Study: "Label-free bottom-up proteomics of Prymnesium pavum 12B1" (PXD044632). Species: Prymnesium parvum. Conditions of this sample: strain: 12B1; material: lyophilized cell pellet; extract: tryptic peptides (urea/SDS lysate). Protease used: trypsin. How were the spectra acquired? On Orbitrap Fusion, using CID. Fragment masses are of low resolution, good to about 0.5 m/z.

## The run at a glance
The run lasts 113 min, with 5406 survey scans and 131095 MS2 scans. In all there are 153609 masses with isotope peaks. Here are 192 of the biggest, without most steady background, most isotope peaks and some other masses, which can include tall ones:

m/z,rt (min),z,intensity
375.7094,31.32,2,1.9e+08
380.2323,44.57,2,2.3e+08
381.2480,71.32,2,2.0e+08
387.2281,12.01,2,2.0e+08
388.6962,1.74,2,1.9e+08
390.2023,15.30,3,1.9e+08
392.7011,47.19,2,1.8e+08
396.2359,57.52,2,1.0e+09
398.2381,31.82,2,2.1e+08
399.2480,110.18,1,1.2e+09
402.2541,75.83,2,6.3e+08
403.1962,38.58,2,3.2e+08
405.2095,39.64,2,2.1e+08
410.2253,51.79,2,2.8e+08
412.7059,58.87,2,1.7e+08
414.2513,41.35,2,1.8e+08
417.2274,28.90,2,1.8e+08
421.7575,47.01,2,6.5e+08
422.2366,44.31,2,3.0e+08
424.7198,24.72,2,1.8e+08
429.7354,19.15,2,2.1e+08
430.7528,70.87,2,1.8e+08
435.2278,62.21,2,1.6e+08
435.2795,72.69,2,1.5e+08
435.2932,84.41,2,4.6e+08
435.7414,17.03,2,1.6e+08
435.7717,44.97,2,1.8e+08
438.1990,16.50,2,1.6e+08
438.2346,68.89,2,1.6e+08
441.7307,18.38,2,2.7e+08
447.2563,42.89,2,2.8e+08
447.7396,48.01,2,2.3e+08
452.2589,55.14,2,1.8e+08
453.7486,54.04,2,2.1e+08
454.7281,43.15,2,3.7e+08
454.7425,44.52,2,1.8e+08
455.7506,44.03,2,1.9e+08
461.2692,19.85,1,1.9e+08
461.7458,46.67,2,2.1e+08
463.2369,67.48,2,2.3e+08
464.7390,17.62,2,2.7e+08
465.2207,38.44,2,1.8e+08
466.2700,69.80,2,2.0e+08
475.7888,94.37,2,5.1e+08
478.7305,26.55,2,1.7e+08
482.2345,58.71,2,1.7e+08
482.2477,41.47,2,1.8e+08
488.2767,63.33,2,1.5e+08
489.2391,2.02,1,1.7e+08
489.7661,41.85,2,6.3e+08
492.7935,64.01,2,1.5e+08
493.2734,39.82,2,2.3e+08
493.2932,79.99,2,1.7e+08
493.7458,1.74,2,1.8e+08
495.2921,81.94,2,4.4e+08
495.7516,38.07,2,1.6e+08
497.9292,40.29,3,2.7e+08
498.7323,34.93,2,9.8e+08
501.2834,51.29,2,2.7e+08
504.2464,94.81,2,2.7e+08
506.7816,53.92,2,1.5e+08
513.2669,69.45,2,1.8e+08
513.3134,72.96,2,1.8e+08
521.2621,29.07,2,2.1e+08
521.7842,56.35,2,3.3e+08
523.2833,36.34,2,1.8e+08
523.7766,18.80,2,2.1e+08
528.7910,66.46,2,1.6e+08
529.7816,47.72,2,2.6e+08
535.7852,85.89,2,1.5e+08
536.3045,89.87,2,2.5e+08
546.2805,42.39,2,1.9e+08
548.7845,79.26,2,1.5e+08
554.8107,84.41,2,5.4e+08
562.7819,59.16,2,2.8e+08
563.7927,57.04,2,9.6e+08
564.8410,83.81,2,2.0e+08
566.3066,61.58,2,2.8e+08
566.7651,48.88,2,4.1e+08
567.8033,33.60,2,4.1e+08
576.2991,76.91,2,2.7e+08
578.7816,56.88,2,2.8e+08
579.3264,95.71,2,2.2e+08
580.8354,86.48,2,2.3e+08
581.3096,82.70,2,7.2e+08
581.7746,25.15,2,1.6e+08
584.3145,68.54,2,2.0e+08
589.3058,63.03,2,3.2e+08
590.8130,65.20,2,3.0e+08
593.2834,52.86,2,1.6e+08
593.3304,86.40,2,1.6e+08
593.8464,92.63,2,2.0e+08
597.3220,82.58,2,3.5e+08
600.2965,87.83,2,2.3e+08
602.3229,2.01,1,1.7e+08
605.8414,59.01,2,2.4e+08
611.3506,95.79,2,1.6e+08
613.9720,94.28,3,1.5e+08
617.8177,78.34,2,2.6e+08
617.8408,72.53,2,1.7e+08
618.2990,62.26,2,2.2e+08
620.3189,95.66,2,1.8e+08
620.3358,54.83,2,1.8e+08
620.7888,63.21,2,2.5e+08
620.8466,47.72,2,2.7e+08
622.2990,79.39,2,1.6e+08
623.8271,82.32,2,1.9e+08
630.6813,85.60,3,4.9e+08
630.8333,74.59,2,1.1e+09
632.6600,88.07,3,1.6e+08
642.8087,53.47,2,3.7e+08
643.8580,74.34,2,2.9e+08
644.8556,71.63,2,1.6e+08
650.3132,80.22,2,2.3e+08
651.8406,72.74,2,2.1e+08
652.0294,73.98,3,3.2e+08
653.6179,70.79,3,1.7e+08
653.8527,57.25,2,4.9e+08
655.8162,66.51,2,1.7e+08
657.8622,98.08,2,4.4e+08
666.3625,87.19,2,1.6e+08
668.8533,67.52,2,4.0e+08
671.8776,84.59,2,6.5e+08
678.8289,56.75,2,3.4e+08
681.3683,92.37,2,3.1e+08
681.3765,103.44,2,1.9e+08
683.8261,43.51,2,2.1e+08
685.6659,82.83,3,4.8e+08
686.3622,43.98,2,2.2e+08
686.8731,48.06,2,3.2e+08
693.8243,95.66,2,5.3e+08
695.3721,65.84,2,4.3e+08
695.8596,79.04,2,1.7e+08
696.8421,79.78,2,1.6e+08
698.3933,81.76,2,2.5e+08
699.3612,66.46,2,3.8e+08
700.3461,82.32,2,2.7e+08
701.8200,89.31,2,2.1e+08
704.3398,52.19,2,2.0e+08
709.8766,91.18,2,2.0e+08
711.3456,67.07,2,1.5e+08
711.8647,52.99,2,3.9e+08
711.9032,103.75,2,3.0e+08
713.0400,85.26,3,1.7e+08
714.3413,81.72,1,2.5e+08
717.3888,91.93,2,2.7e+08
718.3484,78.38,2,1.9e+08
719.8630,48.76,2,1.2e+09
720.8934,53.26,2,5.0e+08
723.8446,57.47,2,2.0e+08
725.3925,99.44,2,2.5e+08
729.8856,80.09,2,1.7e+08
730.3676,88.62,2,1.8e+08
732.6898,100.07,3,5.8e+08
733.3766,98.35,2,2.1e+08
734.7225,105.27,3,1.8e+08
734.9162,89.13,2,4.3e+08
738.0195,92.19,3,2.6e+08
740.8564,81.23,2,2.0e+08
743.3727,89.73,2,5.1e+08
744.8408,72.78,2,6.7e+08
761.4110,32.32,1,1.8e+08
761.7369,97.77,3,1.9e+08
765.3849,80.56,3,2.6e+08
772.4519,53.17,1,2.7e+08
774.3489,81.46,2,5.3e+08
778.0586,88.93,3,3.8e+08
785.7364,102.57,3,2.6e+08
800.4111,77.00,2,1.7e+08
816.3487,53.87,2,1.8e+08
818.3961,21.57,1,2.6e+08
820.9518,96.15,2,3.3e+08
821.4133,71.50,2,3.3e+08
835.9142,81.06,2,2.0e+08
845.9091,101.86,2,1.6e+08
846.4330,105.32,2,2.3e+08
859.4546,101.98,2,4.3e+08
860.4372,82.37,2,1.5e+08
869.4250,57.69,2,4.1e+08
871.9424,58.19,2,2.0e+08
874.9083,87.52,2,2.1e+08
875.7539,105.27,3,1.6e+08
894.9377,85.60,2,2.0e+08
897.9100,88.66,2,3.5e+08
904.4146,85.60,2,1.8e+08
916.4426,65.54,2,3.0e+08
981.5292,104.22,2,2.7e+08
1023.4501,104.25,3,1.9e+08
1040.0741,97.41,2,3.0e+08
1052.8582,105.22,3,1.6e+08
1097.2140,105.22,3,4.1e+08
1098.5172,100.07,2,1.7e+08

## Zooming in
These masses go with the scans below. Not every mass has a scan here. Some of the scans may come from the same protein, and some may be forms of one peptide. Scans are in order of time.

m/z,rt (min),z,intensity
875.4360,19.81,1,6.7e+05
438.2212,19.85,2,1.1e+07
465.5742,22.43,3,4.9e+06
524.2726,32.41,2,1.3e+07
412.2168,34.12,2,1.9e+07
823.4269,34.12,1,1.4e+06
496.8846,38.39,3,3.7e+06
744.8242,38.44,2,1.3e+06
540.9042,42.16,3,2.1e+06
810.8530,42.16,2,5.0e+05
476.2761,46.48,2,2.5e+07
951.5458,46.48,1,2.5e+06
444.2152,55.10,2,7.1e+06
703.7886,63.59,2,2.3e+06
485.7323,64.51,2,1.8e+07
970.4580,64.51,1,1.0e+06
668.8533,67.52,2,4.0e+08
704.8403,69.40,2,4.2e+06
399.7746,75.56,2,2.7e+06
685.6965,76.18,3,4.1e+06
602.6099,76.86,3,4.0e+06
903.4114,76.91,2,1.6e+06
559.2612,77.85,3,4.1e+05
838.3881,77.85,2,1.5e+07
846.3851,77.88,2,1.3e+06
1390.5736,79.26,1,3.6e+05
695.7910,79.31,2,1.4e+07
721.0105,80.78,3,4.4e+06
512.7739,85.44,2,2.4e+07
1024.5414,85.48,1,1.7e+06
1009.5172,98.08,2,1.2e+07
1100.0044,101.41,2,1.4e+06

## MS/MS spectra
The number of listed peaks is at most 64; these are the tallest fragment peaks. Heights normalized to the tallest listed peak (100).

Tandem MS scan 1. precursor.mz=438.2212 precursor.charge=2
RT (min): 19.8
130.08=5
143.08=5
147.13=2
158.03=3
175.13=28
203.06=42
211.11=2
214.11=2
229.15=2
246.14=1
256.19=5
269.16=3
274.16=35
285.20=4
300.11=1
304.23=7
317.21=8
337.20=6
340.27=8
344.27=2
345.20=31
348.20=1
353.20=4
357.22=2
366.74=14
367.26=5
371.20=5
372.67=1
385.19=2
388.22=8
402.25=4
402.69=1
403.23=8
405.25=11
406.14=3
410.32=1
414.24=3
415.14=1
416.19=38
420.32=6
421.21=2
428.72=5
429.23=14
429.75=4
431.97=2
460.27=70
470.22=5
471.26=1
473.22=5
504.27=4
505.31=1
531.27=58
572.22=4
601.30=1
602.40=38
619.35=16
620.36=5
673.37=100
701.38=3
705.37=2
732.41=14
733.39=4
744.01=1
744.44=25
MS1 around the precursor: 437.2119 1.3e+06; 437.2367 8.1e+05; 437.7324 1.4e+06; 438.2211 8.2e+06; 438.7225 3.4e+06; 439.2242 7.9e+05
Interpreted peaks: y_2 304.23; y_3 403.23; y_4 460.27; y_5 531.27; y_6 602.40; y_7 673.37; y_7²⁺ 337.20; y_8 744.44; b_2 203.06; b_3 274.16; b_4 345.20; b_5 416.19; b_6 473.22; b_7 572.22; b_8 701.38; y_1-NH3 158.03; b_3-H2O 256.19; a_4 317.21; a_5 388.22; y_1 or a_2 175.13; precursor-H2O²⁺ 429.23
Best match: MAAAAGVER
Probability: 0.99
Source protein: phosphoglucomutase (alpha-D-glucose-1,6-bisphosphate-dependent) (AB1Y20_004914, A0AB34J0L0)

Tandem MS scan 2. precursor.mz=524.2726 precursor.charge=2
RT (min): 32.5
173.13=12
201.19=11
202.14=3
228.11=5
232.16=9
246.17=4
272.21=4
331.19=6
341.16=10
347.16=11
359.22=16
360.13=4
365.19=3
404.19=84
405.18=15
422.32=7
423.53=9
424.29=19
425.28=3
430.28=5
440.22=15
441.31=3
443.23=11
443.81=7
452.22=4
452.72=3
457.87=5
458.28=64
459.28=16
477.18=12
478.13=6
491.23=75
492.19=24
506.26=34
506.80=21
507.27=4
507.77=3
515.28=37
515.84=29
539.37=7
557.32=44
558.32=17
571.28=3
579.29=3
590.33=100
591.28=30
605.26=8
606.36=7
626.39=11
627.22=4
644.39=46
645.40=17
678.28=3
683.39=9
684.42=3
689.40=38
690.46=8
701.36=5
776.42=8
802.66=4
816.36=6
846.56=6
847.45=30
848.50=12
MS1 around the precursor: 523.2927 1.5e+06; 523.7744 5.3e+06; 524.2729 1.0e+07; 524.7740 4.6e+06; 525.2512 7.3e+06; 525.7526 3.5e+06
Interpreted peaks: y_2 232.16; y_3 347.16; y_4 404.19; y_5 491.23; y_6 590.33; y_7 689.40; y_9²⁺ 452.22; b_3 246.17; b_4 359.22; b_5 458.28; b_6 557.32; b_7 644.39; b_8 701.36; b_9 816.36; b_3-H2O 228.11; b_4-H2O 341.16; b_5-H2O 440.22; b_6-H2O 539.37; b_7-H2O 626.39; b_8-H2O 683.39; a_4 331.19; a_5 430.28; precursor-H2O²⁺ 515.28; b_4+i 360.13; y_4+i 405.18; b_5-H2O+i 441.31; b_5+i 459.28; y_5+i 492.19; b_6+i 558.32; y_6+i 591.28; b_7-H2O+i 627.22; b_7+i 645.40; b_8-H2O+i 684.42; y_7+i 690.46
Best match: GSTLVVSGDGR
Probability: 0.65
Other possibilities: GSTIVVSGDGR - 0.35
Leucine and isoleucine cannot be told apart here.
Source protein: phosphoglucomutase (alpha-D-glucose-1,6-bisphosphate-dependent) (AB1Y20_004914, A0AB34J0L0)

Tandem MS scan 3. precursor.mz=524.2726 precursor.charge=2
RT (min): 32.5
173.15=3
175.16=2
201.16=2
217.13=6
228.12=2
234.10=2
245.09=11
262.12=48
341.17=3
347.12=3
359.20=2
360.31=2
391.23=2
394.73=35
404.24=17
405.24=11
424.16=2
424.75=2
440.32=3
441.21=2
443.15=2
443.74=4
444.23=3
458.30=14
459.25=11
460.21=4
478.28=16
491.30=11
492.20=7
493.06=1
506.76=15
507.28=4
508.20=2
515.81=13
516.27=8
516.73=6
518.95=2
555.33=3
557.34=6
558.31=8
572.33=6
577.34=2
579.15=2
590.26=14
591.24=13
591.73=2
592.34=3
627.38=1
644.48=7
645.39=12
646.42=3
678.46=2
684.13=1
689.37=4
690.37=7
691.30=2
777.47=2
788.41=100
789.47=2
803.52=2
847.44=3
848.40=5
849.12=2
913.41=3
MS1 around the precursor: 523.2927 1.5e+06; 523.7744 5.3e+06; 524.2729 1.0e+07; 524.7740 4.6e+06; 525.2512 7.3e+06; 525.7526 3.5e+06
Interpreted peaks: y_1 175.16; y_3 347.12; y_4 404.24; y_5 491.30; y_6 590.26; y_7 689.37; b_4 359.20; b_5 458.30; b_6 557.34; b_7 644.48; y_6-H2O 572.33; b_3-H2O 228.12; b_4-H2O 341.17; b_5-H2O 440.32; a_9 788.41
Best match: GSTLVVSGDGR
Probability: 0.65
Other possibilities: GSTIVVSGDGR - 0.35
Leucine and isoleucine cannot be told apart here.
Source protein: phosphoglucomutase (alpha-D-glucose-1,6-bisphosphate-dependent) (AB1Y20_004914, A0AB34J0L0)

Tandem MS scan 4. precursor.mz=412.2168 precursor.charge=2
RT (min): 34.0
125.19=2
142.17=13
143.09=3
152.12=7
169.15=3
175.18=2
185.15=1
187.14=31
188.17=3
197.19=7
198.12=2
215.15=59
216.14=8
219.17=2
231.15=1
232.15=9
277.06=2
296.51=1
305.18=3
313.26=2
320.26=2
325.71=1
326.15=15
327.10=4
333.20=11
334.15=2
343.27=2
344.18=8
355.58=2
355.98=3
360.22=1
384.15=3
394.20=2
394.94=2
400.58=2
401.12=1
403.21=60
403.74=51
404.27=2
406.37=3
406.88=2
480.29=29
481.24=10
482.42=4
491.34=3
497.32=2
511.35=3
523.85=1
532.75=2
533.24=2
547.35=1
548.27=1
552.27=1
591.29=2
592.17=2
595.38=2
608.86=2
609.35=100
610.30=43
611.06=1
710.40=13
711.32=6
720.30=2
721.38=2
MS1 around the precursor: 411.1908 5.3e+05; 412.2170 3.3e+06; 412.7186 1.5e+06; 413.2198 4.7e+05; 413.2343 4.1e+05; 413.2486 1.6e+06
Interpreted peaks: y_1 175.18; y_2 232.15; y_3 333.20; y_4 480.29; y_5 609.35; y_5²⁺ 305.18; y_6 710.40; b_2 215.15; b_3 344.18; b_4 491.34; y_5-H2O 591.29; b_2-H2O 197.19; b_3-H2O 326.15; a_2 187.14; precursor-H2O²⁺ 403.21; y_4+i 481.24; y_5+i 610.30; y_6+i 711.32
Best match: LTEFTGR
Probability: 0.99
Source protein: phosphoglucomutase (alpha-D-glucose-1,6-bisphosphate-dependent) (AB1Y20_004914, A0AB34J0L0)

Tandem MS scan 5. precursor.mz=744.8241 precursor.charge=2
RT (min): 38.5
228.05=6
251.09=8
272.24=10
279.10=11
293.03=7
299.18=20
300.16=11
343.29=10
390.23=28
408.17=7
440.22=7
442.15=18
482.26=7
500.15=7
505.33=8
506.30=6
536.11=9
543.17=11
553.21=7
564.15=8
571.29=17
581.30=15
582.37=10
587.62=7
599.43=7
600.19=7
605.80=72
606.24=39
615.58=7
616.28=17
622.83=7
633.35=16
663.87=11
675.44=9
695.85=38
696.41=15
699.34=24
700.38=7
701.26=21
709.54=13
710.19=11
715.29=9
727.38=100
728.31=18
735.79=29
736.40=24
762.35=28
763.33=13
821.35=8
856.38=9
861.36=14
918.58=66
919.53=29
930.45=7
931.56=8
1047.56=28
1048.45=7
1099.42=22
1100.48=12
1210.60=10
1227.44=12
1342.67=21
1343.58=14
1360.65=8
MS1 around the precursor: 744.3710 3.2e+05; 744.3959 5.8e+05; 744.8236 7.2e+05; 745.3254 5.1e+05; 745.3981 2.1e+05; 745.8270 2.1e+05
Interpreted peaks: y_4 390.23; y_5 505.33; y_6 633.35; y_7 762.35; y_8 861.36; y_9 918.58; y_10 1047.56; y_11 1210.60; y_11²⁺ 605.80; b_2 279.10; b_3 442.15; b_4 571.29; b_6 727.38; b_7 856.38; b_9 1099.42; b_11 1227.44; b_12 1342.67; y_6-NH3 616.28; b_4-H2O 553.21; a_2 251.09; a_4 543.17; a_6 699.34; precursor-H2O²⁺ 735.79; b_6+i 728.31; y_7+i 763.33; y_9+i 919.53; y_10+i 1048.45; b_9+i 1100.48; b_12+i 1343.58
Best match: YDYEGVEKDGADK
Probability: 0.99
Source protein: phosphoglucomutase (alpha-D-glucose-1,6-bisphosphate-dependent) (AB1Y20_004914, A0AB34J0L0)

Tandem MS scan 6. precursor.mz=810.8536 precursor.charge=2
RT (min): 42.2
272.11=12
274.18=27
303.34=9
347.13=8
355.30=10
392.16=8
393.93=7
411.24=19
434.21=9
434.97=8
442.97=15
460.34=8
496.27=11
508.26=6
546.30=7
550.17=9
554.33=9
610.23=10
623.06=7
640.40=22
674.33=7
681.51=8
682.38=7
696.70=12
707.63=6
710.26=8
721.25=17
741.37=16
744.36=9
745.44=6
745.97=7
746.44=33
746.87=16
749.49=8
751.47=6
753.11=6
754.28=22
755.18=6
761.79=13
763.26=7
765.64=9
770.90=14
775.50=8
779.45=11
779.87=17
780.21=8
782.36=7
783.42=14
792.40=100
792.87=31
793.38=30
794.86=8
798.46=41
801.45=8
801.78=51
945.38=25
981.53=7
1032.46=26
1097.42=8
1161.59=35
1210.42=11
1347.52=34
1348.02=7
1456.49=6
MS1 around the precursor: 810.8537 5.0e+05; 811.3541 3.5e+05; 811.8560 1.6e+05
Interpreted peaks: y_3 411.24; y_6 640.40; y_7 741.37; y_8 798.46; y_9 945.38; y_10 1032.46; y_11 1161.59; y_14²⁺ 754.28; b_4 460.34; b_9 981.53; b_12 1210.42; y_4-H2O 508.26; a_3 303.34; y_2 or b_2 274.18; y_13 or b_13 1347.52; precursor-H2O²⁺ 801.78
Best match: IC[Carbamidomethyl]GEESFGTGGDHVR
Probability: 0.99
Source protein: phosphoglucomutase (alpha-D-glucose-1,6-bisphosphate-dependent) (AB1Y20_004914, A0AB34J0L0)

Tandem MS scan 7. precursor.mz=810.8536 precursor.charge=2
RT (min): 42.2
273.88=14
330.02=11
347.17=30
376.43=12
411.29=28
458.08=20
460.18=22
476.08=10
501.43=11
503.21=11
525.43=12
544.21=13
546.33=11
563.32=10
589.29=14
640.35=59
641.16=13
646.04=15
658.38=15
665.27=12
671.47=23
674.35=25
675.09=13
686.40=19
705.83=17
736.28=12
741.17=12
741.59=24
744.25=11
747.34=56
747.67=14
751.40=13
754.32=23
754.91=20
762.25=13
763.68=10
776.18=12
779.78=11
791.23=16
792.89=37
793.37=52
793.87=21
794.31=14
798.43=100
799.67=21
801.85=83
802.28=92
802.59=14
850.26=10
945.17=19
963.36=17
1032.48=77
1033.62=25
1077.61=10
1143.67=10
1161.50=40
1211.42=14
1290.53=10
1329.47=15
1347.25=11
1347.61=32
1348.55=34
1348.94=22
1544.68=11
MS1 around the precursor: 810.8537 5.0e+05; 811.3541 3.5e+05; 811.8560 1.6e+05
The same precursor as scan 6 and at about the same time. The peaks in common include scan 6's b_4, y_3, y_6, y_8, y_10, y_11 and y_14²⁺.
Interpreted peaks: y_3 411.29; y_6 640.35; y_8 798.43; y_10 1032.48; y_11 1161.50; y_12 1290.53; y_12²⁺ 646.04; y_13 1347.61; y_14²⁺ 754.32; b_4 460.18; b_5 589.29; b_9-H2O 963.36; y_13²⁺ or b_13²⁺ 674.35; precursor-H2O²⁺ 802.28; y_6+i 641.16; y_10+i 1033.62; y_13+i 1348.55
Best match: IC[Carbamidomethyl]GEESFGTGGDHVR
Probability: 0.99
Source protein: phosphoglucomutase (alpha-D-glucose-1,6-bisphosphate-dependent) (AB1Y20_004914, A0AB34J0L0)

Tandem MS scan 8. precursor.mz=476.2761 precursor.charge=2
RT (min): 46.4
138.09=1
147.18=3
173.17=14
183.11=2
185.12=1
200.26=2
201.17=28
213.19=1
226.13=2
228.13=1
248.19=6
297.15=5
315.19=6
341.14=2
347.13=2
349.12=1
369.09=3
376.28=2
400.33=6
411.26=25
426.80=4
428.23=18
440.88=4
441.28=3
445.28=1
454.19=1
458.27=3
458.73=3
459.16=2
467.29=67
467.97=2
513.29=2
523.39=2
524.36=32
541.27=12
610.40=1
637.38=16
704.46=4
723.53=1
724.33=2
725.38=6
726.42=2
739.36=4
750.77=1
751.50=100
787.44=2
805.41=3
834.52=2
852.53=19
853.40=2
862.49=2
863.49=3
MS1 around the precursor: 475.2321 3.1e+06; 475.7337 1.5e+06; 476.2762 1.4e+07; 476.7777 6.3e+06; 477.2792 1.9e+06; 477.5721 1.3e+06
Interpreted peaks: y_1 147.18; y_2 248.19; y_3 411.26; y_4 524.36; y_5 637.38; y_6 751.50; y_6²⁺ 376.28; y_7 852.53; y_7²⁺ 426.80; b_2 201.17; b_3 315.19; b_4 428.23; b_5 541.27; b_6 704.46; b_7 805.41; b_2-H2O 183.11; b_3-H2O 297.15; a_2 173.17; a_4 400.33; precursor-H2O²⁺ 467.29; y_7+i 853.40
Best match: VTNLIYTK
Probability: 0.99
Source protein: phosphoglucomutase (alpha-D-glucose-1,6-bisphosphate-dependent) (AB1Y20_004914, A0AB34J0L0)

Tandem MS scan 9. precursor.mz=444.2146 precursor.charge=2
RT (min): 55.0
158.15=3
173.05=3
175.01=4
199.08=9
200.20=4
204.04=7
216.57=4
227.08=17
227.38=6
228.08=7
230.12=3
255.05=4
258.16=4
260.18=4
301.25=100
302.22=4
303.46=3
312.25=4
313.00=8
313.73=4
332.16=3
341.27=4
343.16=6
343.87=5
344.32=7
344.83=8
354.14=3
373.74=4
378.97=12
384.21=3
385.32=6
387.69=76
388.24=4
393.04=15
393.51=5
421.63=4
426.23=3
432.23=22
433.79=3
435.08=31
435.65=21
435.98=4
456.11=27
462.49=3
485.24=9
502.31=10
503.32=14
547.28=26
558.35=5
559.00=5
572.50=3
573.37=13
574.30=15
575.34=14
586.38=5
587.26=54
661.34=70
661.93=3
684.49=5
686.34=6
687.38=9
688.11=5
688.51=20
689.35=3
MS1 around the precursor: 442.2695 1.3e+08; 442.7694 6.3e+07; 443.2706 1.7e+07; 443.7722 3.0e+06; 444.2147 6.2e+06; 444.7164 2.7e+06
Interpreted peaks: -
Best match: none found

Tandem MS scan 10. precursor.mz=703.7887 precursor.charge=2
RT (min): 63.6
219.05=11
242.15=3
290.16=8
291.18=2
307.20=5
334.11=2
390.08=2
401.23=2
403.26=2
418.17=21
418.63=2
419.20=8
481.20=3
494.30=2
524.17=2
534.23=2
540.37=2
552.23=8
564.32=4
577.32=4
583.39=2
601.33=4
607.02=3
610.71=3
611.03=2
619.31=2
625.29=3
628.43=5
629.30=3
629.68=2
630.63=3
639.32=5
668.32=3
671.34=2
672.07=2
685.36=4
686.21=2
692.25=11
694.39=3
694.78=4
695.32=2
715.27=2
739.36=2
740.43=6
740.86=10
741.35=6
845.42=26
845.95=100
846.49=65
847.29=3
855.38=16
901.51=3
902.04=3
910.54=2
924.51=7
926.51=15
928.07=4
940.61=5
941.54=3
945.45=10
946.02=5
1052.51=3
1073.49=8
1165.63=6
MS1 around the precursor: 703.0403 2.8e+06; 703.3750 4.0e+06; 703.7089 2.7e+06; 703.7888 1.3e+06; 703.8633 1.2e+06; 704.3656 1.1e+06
Interpreted peaks: y_5 577.32; y_6 692.25; y_7 855.38; y_8 926.51; y_9 1073.49; y_11²⁺ 668.32; b_3 334.11; b_4 481.20; b_5 552.23; b_6 715.27; b_8 945.45; b_5-H2O 534.23; a_5 524.17; precursor-H2O²⁺ 694.78
Best match: ADM[Oxidation]FAYDDSIDK
Probability: 0.99
Source protein: phosphoglucomutase (alpha-D-glucose-1,6-bisphosphate-dependent) (AB1Y20_004914, A0AB34J0L0)

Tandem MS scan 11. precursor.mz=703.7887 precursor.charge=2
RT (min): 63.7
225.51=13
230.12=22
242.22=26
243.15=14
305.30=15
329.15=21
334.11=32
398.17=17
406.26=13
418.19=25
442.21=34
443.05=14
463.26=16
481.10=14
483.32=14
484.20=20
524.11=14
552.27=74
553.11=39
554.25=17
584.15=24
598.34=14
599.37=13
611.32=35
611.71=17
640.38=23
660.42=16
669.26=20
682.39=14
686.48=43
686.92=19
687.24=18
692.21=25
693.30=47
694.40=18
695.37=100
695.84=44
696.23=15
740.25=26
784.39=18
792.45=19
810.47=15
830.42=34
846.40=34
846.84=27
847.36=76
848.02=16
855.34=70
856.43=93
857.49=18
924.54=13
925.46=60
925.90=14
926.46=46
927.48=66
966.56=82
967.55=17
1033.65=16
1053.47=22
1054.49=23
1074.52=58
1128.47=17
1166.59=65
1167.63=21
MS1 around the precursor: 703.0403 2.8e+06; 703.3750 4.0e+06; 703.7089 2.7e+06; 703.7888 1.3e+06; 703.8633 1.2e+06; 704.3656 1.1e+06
The same precursor as scan 10 and at about the same time. Recurring here: that scan's b_3, b_4, b_5, y_6, y_7 and y_8.
Interpreted peaks: y_6 692.21; y_7 855.34; y_8 926.46; b_3 334.11; b_4 481.10; b_5 552.27; b_7 830.42; b_4-H2O 463.26
Best match: ADM[Oxidation]FAYDDSIDK
Probability: 0.90
Source protein: phosphoglucomutase (alpha-D-glucose-1,6-bisphosphate-dependent) (AB1Y20_004914, A0AB34J0L0)

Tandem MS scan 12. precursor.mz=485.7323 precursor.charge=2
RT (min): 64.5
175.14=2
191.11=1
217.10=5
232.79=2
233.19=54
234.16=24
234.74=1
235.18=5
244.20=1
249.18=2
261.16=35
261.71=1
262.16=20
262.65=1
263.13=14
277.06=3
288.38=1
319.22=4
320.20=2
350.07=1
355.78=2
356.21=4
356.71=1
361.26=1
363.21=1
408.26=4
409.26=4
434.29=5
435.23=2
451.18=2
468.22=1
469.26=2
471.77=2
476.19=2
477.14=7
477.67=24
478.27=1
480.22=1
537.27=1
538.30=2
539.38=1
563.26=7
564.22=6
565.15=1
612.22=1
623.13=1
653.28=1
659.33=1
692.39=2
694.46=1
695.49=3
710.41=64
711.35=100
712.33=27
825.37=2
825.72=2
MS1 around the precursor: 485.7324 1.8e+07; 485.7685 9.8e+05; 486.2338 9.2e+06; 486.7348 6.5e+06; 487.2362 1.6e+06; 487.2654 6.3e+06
Interpreted peaks: y_2 262.16; y_3 319.22; y_4 434.29; y_5 563.26; y_6 710.41; y_6²⁺ 355.78; b_2 261.16; b_3 408.26; a_2 233.19; precursor-NH3²⁺ 477.67
Best match: FIFEDGSR
Probability: 0.99
Source protein: phosphoglucomutase (alpha-D-glucose-1,6-bisphosphate-dependent) (AB1Y20_004914, A0AB34J0L0)

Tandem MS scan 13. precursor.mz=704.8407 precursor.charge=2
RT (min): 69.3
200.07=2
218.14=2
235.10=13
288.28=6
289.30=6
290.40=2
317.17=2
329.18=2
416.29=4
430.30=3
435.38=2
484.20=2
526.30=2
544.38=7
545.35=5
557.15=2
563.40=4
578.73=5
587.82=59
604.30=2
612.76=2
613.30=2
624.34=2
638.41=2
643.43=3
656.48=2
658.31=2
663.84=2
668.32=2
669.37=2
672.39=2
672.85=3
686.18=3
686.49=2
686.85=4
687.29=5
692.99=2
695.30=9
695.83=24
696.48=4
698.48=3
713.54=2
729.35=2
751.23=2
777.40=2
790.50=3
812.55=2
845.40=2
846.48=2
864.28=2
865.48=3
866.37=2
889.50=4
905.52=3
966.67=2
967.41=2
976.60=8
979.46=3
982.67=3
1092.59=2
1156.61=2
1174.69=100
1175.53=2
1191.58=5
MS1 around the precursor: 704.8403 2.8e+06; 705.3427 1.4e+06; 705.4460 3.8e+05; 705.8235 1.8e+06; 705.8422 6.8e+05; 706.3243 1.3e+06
Interpreted peaks: y_2 218.14; y_3 317.17; y_4 430.30; y_5 545.35; y_8 889.50; y_9 976.60; y_11 1174.69; y_11²⁺ 587.82; b_2 235.10; b_8 864.28; b_9 979.46; b_11 1191.58; y_11-H2O 1156.61; precursor-H2O²⁺ 695.83; y_11+i 1175.53
Best match: SM[Oxidation]PTSC[Carbamidomethyl]ALDLVAK
Probability: 0.99
Source protein: phosphoglucomutase (alpha-D-glucose-1,6-bisphosphate-dependent) (AB1Y20_004914, A0AB34J0L0)

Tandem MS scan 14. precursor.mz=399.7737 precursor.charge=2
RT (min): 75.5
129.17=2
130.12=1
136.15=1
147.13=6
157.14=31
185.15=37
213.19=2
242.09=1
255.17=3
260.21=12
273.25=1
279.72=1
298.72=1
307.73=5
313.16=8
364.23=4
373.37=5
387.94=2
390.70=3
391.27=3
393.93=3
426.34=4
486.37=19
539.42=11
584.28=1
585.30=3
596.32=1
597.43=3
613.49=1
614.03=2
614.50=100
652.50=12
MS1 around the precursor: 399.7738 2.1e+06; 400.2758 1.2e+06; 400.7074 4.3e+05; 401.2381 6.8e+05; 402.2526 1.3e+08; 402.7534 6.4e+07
Interpreted peaks: y_1 147.13; y_2 260.21; y_3 373.37; y_4 486.37; y_5 614.50; y_5²⁺ 307.73; y_6²⁺ 364.23; b_2 185.15; b_3 313.16; b_4 426.34; b_5 539.42; b_6 652.50; y_1-H2O 129.17; y_5-NH3 597.43; a_2 157.14; precursor-H2O²⁺ 390.70
Best match: AIQIIIK
Probability: 0.65
Other possibilities: ALQLLLK - 0.35
Leucine and isoleucine cannot be told apart here.
Source protein: phosphoglucomutase (alpha-D-glucose-1,6-bisphosphate-dependent) (AB1Y20_004914, A0AB34J0L0)

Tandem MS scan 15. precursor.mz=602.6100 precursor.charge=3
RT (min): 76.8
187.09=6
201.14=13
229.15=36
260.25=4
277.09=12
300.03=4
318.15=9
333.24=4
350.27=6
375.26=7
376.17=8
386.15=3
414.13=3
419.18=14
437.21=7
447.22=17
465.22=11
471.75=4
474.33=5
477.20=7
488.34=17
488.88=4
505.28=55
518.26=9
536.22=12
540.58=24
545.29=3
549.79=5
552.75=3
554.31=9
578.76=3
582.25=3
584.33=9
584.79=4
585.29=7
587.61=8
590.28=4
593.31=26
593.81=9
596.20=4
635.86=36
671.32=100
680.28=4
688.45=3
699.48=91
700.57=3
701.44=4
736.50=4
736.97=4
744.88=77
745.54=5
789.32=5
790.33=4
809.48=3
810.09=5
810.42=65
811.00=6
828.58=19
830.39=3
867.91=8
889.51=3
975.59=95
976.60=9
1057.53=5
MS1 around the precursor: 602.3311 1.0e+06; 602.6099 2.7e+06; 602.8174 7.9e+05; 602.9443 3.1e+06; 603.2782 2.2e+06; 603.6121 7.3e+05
Interpreted peaks: y_3 333.24; y_10²⁺ 554.31; y_11²⁺ 635.86; y_12²⁺ 671.32; y_13²⁺ 744.88; y_14²⁺ 810.42; y_14³⁺ 540.58; y_15²⁺ 867.91; b_2 187.09; b_3 318.15; b_5 536.22; b_6 699.48; b_15²⁺ 830.39; b_4-H2O 447.22; b_5-H2O 518.26; b_4 or b_8²⁺ 465.22; b_6+i 700.57
Best match: ADMFAYDDSIDKTVSK
Probability: 0.99
Source protein: phosphoglucomutase (alpha-D-glucose-1,6-bisphosphate-dependent) (AB1Y20_004914, A0AB34J0L0)

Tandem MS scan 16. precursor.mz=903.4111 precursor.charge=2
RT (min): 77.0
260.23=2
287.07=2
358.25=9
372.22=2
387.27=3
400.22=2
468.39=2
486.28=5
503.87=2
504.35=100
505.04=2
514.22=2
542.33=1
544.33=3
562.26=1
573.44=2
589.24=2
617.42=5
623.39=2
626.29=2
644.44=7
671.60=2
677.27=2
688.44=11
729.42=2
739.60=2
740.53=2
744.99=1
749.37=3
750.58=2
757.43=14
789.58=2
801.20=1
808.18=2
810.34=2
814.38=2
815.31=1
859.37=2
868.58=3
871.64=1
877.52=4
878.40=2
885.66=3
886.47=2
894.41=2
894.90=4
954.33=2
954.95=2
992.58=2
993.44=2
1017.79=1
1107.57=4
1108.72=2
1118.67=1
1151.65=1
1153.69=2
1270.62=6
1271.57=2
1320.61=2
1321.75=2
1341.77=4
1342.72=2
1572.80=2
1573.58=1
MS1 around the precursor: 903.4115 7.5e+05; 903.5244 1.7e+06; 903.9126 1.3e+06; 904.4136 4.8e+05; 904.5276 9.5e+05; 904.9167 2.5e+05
Interpreted peaks: y_6 677.27; y_8 877.52; y_9 992.58; y_10 1107.57; y_11 1270.62; y_12 1341.77; y_12²⁺ 671.60; y_14²⁺ 810.34; y_5-H2O 544.33; precursor-H2O²⁺ 894.41; y_8+i 878.40; y_9+i 993.44; y_10+i 1108.72; y_11+i 1271.57; y_12+i 1342.72
Best match: ADMFAYDDSIDKTVSK
Probability: 0.90
Source protein: phosphoglucomutase (alpha-D-glucose-1,6-bisphosphate-dependent) (AB1Y20_004914, A0AB34J0L0)

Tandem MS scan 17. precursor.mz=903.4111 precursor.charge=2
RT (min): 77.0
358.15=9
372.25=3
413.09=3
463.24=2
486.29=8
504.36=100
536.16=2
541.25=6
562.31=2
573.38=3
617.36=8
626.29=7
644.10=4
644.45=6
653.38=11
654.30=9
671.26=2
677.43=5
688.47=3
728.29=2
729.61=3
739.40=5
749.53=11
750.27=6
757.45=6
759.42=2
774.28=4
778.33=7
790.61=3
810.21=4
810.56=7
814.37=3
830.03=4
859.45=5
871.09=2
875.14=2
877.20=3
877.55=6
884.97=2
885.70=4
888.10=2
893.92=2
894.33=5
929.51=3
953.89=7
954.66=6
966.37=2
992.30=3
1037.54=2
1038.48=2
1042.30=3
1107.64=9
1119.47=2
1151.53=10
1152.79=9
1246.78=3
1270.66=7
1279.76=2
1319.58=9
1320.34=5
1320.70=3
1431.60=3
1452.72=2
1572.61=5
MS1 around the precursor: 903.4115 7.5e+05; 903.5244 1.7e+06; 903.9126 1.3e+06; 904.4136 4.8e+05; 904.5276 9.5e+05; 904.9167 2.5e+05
The same precursor as scan 16 and at about the same time. Recurring here: that scan's y_6, y_8, y_10, y_11 and y_14²⁺.
Interpreted peaks: y_5 562.31; y_6 677.43; y_7 790.61; y_8 877.55; y_10 1107.64; y_11 1270.66; y_14²⁺ 810.56; b_5 536.16; b_7 814.37; b_8 929.51; b_14 1572.61
Best match: ADMFAYDDSIDKTVSK
Probability: 0.90
Source protein: phosphoglucomutase (alpha-D-glucose-1,6-bisphosphate-dependent) (AB1Y20_004914, A0AB34J0L0)

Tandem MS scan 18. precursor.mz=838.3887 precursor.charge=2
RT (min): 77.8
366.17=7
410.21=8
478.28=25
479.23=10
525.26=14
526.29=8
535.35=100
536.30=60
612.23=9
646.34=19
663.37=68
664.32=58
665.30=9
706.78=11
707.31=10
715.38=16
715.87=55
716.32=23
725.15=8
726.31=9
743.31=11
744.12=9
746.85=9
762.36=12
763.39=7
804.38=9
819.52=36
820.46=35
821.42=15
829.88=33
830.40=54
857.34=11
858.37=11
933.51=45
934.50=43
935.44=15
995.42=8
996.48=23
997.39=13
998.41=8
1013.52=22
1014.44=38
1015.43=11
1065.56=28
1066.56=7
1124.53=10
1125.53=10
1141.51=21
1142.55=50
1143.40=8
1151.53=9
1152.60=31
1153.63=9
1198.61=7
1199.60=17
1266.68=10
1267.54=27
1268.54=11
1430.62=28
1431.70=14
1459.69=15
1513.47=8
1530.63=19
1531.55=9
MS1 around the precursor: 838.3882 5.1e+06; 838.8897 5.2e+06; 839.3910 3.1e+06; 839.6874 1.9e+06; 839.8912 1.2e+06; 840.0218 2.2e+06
Interpreted peaks: y_4 478.28; y_5 535.35; y_6 663.37; y_7 762.36; y_8 819.52; y_9 933.51; y_11 1151.53; y_12 1266.68; b_3 410.21; b_4 525.26; b_5 612.23; b_6 743.31; b_7 857.34; b_9 1013.52; b_10 1141.51; b_11 1198.61; y_6-NH3 646.34; b_6-NH3 726.31; b_9-H2O 995.42; b_9-NH3 996.48; b_10-NH3 1124.53; a_13 1430.62; a_6 or y_13²⁺ 715.38; precursor-H2O²⁺ 829.88; y_4+i 479.23; b_9-NH3+i 997.39
Best match: FVYDSMNGVQGPYAK
Probability: 0.99
Source protein: phosphoglucomutase (alpha-D-glucose-1,6-bisphosphate-dependent) (AB1Y20_004914, A0AB34J0L0)

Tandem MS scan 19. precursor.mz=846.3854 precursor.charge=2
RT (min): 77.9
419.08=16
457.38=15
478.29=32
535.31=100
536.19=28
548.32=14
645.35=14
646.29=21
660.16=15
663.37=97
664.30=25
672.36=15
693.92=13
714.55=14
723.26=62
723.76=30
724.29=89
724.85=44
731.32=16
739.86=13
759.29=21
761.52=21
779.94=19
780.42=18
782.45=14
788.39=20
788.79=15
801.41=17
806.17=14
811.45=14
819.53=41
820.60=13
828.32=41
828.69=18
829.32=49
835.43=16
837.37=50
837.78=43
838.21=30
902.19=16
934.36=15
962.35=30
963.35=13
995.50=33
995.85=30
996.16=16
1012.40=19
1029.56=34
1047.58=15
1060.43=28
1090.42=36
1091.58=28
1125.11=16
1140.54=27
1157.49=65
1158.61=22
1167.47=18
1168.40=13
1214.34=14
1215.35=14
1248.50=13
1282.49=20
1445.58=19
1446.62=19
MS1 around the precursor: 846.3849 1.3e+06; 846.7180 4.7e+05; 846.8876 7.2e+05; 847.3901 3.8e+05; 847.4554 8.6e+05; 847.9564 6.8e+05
Compared with scan 18, the neutral mass is about 15.99 Da heavier. Recurring here: scan 18's y_4, y_5, y_6 and y_8. Moved by the same mass: that scan's b_6 to 759.29, b_9 to 1029.56, b_10 to 1157.49, y_11 to 1167.47, y_12 to 1282.49.
Interpreted peaks: y_4 478.29; y_5 535.31; y_6 663.37; y_8 819.53; y_11 1167.47; y_12 1282.49; y_13 1445.58; y_13²⁺ 723.26; b_6 759.29; b_9 1029.56; b_10 1157.49; y_6-H2O 645.35; y_6-NH3 646.29; b_9-NH3 1012.40; b_10-NH3 1140.54; a_6 731.32; a_13 1446.62; precursor-H2O²⁺ 837.37; y_5+i 536.19; y_6+i 664.30; y_8+i 820.60; b_10+i 1158.61; y_11+i 1168.40
Best match: FVYDSM[Oxidation]NGVQGPYAK
Probability: 0.99
Source protein: phosphoglucomutase (alpha-D-glucose-1,6-bisphosphate-dependent) (AB1Y20_004914, A0AB34J0L0)

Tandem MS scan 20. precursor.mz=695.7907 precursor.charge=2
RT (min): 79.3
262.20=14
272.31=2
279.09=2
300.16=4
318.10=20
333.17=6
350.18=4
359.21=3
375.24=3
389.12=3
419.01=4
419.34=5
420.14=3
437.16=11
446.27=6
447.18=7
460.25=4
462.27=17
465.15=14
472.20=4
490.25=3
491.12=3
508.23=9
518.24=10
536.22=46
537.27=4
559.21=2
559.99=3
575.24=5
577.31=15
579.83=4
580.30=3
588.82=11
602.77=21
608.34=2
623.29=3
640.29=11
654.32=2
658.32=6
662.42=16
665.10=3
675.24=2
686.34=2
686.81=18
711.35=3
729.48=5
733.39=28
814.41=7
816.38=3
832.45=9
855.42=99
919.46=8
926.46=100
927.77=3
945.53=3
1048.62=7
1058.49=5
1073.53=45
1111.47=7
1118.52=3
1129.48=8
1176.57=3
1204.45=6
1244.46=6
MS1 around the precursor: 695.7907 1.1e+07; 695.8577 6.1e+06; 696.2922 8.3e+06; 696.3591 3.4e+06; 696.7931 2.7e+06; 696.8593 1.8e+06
Compared with scan 10, the neutral mass is about 16.00 Da lighter. Recurring here: scan 10's y_5, y_7, y_8 and y_9. Moved by the same mass: scan 10's b_3 to 318.10, b_4 to 465.15, b_5 to 536.22.
Interpreted peaks: y_2 262.20; y_3 375.24; y_4 462.27; y_5 577.31; y_7 855.42; y_8 926.46; y_9 1073.53; y_10²⁺ 602.77; b_3 318.10; b_4 465.15; b_5 536.22; b_7 814.41; b_10 1129.48; b_11 1244.46; y_5-H2O 559.21; y_6-NH3 675.24; b_3-H2O 300.16; b_4-H2O 447.18; b_5-H2O 518.24; b_10-H2O 1111.47; a_4 437.16; a_5 508.23; precursor-H2O²⁺ 686.81
Best match: ADMFAYDDSIDK
Probability: 0.99
Source protein: phosphoglucomutase (alpha-D-glucose-1,6-bisphosphate-dependent) (AB1Y20_004914, A0AB34J0L0)

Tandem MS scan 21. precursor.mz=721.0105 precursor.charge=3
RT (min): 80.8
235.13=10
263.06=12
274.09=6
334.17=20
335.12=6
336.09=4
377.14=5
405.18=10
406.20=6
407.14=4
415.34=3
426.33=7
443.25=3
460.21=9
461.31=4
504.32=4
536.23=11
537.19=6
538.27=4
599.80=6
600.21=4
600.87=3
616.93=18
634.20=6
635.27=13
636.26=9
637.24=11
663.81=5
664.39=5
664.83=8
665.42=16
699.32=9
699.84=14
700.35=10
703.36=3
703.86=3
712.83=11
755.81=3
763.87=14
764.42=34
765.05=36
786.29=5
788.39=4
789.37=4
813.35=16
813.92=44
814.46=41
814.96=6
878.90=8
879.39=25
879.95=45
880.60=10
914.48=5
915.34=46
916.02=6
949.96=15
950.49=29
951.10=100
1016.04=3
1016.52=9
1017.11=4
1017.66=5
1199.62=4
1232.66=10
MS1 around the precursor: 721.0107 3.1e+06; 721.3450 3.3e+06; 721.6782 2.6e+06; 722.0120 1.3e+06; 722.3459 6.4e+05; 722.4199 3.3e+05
Interpreted peaks: y_8 788.39; y_12²⁺ 599.80; y_13²⁺ 663.81; y_14²⁺ 699.84; y_15²⁺ 763.87; y_16²⁺ 813.35; y_17²⁺ 879.39; y_19²⁺ 949.96; b_2 263.06; b_3 334.17; b_4 405.18; b_5 536.23; b_6 635.27; a_2 235.13; a_4 377.14
Best match: MMAAMVEAQPSLIGTTHGGMK
Probability: 0.99
Source protein: phosphoglucomutase (alpha-D-glucose-1,6-bisphosphate-dependent) (AB1Y20_004914, A0AB34J0L0)

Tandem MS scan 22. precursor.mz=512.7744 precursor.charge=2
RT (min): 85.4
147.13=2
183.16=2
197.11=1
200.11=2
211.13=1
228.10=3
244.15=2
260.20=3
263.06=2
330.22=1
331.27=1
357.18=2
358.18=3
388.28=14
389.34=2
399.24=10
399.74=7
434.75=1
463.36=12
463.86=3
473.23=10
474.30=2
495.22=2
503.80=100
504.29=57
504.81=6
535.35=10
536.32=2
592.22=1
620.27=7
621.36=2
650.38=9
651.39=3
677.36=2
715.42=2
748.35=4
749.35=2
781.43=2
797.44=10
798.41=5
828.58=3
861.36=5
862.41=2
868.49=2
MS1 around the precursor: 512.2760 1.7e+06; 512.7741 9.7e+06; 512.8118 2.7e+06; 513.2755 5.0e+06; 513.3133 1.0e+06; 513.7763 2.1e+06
Interpreted peaks: y_1 147.13; y_2 260.20; y_3 331.27; y_4 388.28; y_5 535.35; y_6 650.38; y_7 797.44; y_7²⁺ 399.24; b_2 228.10; b_2-NH3 211.13; b_3-H2O 357.18; b_3-NH3 358.18; b_4-NH3 473.23; b_5-NH3 620.27; b_7-NH3 748.35; b_8-NH3 861.36; a_2 200.11; precursor-H2O²⁺ 503.80; y_4+i 389.34; b_4-NH3+i 474.30; y_5+i 536.32; b_5-NH3+i 621.36; y_6+i 651.39; b_7-NH3+i 749.35; y_7+i 798.41; b_8-NH3+i 862.41
Best match: QVFDFGAIK
Probability: 0.99
Source protein: phosphoglucomutase (alpha-D-glucose-1,6-bisphosphate-dependent) (AB1Y20_004914, A0AB34J0L0)

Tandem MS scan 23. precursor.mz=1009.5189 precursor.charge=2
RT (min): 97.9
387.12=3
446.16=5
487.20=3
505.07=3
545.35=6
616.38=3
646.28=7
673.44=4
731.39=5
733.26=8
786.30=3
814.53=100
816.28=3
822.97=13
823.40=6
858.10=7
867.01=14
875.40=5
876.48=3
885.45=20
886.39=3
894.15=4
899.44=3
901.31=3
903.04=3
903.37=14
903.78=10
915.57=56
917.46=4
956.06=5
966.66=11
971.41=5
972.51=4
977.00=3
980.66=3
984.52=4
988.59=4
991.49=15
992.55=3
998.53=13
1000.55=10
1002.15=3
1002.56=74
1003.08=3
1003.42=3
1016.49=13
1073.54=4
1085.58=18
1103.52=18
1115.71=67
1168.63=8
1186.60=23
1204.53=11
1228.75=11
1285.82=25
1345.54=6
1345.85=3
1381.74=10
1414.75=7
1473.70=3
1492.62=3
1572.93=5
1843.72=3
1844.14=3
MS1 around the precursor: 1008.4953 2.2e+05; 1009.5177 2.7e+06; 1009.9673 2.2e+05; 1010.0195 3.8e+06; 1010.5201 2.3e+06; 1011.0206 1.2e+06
Interpreted peaks: y_5 545.35; y_6 646.28; y_8 814.53; y_9 915.57; y_10 1002.56; y_11 1115.71; y_12 1228.75; y_13 1285.82; y_14 1414.75; y_16 1572.93; y_17²⁺ 867.01; b_3 446.16; b_6 733.26; b_8 903.37; b_9 1016.49; b_10 1103.52; b_11 1204.53; b_14 1473.70; y_10-H2O 984.52; b_8-H2O 885.45; b_9-H2O 998.53; b_10-H2O 1085.58; b_11-H2O 1186.60; a_8 875.40; a_9 988.59; precursor-H2O²⁺ 1000.55
Best match: VWC[Carbamidomethyl]GTEGLLSTPATSAVIR
Probability: 0.99
Source protein: phosphoglucomutase (alpha-D-glucose-1,6-bisphosphate-dependent) (AB1Y20_004914, A0AB34J0L0)

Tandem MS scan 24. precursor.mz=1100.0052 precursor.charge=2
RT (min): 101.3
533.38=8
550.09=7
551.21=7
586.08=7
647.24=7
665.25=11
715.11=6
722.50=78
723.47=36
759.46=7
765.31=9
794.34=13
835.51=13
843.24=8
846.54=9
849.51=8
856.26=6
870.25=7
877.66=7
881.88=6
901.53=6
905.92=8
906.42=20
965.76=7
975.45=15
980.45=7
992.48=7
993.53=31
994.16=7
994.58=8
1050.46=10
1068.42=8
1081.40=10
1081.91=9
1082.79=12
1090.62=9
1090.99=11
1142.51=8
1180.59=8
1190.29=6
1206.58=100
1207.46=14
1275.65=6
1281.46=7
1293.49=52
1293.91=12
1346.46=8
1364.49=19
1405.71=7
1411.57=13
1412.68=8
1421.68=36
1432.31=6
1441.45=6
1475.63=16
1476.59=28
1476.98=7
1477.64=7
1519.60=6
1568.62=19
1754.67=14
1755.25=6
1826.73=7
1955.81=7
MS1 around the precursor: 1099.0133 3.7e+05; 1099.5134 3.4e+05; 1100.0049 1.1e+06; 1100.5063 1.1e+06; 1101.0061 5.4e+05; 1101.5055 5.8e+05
Interpreted peaks: y_4 533.38; y_5 647.24; y_6 794.34; y_10 1206.58; y_11 1293.49; y_12 1364.49; y_13 1421.68; y_14 1568.62; y_15²⁺ 849.51; y_16 1754.67; b_8 835.51; b_9 906.42; b_10 993.53; b_11 1090.62; b_14 1405.71; b_17 1826.73; b_18 1955.81; y_12-H2O 1346.46; b_10-H2O 975.45; precursor-H2O²⁺ 1090.99; y_10+i 1207.46
Best match: ALFIGEFGASPDSLM[Oxidation]NC[Carbamidomethyl]EPK
Probability: 0.99
Source protein: phosphoglucomutase (alpha-D-glucose-1,6-bisphosphate-dependent) (AB1Y20_004914, A0AB34J0L0)

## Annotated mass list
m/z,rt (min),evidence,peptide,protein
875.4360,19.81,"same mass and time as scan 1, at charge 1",MAAAAGVER,"phosphoglucomutase (alpha-D-glucose-1,6-bisphosphate-dependent) (A0AB34J0L0)"
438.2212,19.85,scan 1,MAAAAGVER,"phosphoglucomutase (alpha-D-glucose-1,6-bisphosphate-dependent) (A0AB34J0L0)"
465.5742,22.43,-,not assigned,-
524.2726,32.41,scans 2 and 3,GSTLVVSGDGR (I or L uncertain),"phosphoglucomutase (alpha-D-glucose-1,6-bisphosphate-dependent) (A0AB34J0L0)"
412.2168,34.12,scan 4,LTEFTGR,"phosphoglucomutase (alpha-D-glucose-1,6-bisphosphate-dependent) (A0AB34J0L0)"
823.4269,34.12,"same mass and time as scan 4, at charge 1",LTEFTGR,"phosphoglucomutase (alpha-D-glucose-1,6-bisphosphate-dependent) (A0AB34J0L0)"
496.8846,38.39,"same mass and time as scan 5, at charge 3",YDYEGVEKDGADK,"phosphoglucomutase (alpha-D-glucose-1,6-bisphosphate-dependent) (A0AB34J0L0)"
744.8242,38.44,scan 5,YDYEGVEKDGADK,"phosphoglucomutase (alpha-D-glucose-1,6-bisphosphate-dependent) (A0AB34J0L0)"
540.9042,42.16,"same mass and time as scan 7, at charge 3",IC[Carbamidomethyl]GEESFGTGGDHVR,"phosphoglucomutase (alpha-D-glucose-1,6-bisphosphate-dependent) (A0AB34J0L0)"
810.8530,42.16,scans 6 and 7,IC[Carbamidomethyl]GEESFGTGGDHVR,"phosphoglucomutase (alpha-D-glucose-1,6-bisphosphate-dependent) (A0AB34J0L0)"
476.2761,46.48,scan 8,VTNLIYTK,"phosphoglucomutase (alpha-D-glucose-1,6-bisphosphate-dependent) (A0AB34J0L0)"
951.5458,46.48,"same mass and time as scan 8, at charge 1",VTNLIYTK,"phosphoglucomutase (alpha-D-glucose-1,6-bisphosphate-dependent) (A0AB34J0L0)"
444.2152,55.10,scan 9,not assigned,-
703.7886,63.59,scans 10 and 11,ADM[Oxidation]FAYDDSIDK,"phosphoglucomutase (alpha-D-glucose-1,6-bisphosphate-dependent) (A0AB34J0L0)"
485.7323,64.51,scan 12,FIFEDGSR,"phosphoglucomutase (alpha-D-glucose-1,6-bisphosphate-dependent) (A0AB34J0L0)"
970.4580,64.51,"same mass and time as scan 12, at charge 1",FIFEDGSR,"phosphoglucomutase (alpha-D-glucose-1,6-bisphosphate-dependent) (A0AB34J0L0)"
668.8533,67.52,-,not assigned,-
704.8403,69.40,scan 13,SM[Oxidation]PTSC[Carbamidomethyl]ALDLVAK,"phosphoglucomutase (alpha-D-glucose-1,6-bisphosphate-dependent) (A0AB34J0L0)"
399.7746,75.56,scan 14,AIQIIIK (I or L uncertain),"phosphoglucomutase (alpha-D-glucose-1,6-bisphosphate-dependent) (A0AB34J0L0)"
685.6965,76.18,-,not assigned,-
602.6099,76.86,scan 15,ADMFAYDDSIDKTVSK,"phosphoglucomutase (alpha-D-glucose-1,6-bisphosphate-dependent) (A0AB34J0L0)"
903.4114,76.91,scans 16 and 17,ADMFAYDDSIDKTVSK,"phosphoglucomutase (alpha-D-glucose-1,6-bisphosphate-dependent) (A0AB34J0L0)"
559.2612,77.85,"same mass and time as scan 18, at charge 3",FVYDSMNGVQGPYAK,"phosphoglucomutase (alpha-D-glucose-1,6-bisphosphate-dependent) (A0AB34J0L0)"
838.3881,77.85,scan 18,FVYDSMNGVQGPYAK,"phosphoglucomutase (alpha-D-glucose-1,6-bisphosphate-dependent) (A0AB34J0L0)"
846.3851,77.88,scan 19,FVYDSM[Oxidation]NGVQGPYAK,"phosphoglucomutase (alpha-D-glucose-1,6-bisphosphate-dependent) (A0AB34J0L0)"
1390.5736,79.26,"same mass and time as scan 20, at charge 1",ADMFAYDDSIDK,"phosphoglucomutase (alpha-D-glucose-1,6-bisphosphate-dependent) (A0AB34J0L0)"
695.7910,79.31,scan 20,ADMFAYDDSIDK,"phosphoglucomutase (alpha-D-glucose-1,6-bisphosphate-dependent) (A0AB34J0L0)"
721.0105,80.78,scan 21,MMAAMVEAQPSLIGTTHGGMK,"phosphoglucomutase (alpha-D-glucose-1,6-bisphosphate-dependent) (A0AB34J0L0)"
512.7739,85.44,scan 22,QVFDFGAIK,"phosphoglucomutase (alpha-D-glucose-1,6-bisphosphate-dependent) (A0AB34J0L0)"
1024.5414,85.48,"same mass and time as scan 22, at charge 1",QVFDFGAIK,"phosphoglucomutase (alpha-D-glucose-1,6-bisphosphate-dependent) (A0AB34J0L0)"
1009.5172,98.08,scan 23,VWC[Carbamidomethyl]GTEGLLSTPATSAVIR,"phosphoglucomutase (alpha-D-glucose-1,6-bisphosphate-dependent) (A0AB34J0L0)"
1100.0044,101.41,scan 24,ALFIGEFGASPDSLM[Oxidation]NC[Carbamidomethyl]EPK,"phosphoglucomutase (alpha-D-glucose-1,6-bisphosphate-dependent) (A0AB34J0L0)"

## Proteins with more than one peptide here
- Scans 1, 2, 3, 4, 5, 6, 7, 8, 10, 11, 12, 13, 14, 15, 16, 17, 18, 19, 20, 21, 22, 23 and 24: 16 peptides of phosphoglucomutase (alpha-D-glucose-1,6-bisphosphate-dependent) (AB1Y20_004914, A0AB34J0L0). These scans cover residues 66-76, 82-116, 162-169, 219-227, 237-271, 366-378, 415-429, 477-510, 514-529, 535-542 and 592-598 of its 605 residues.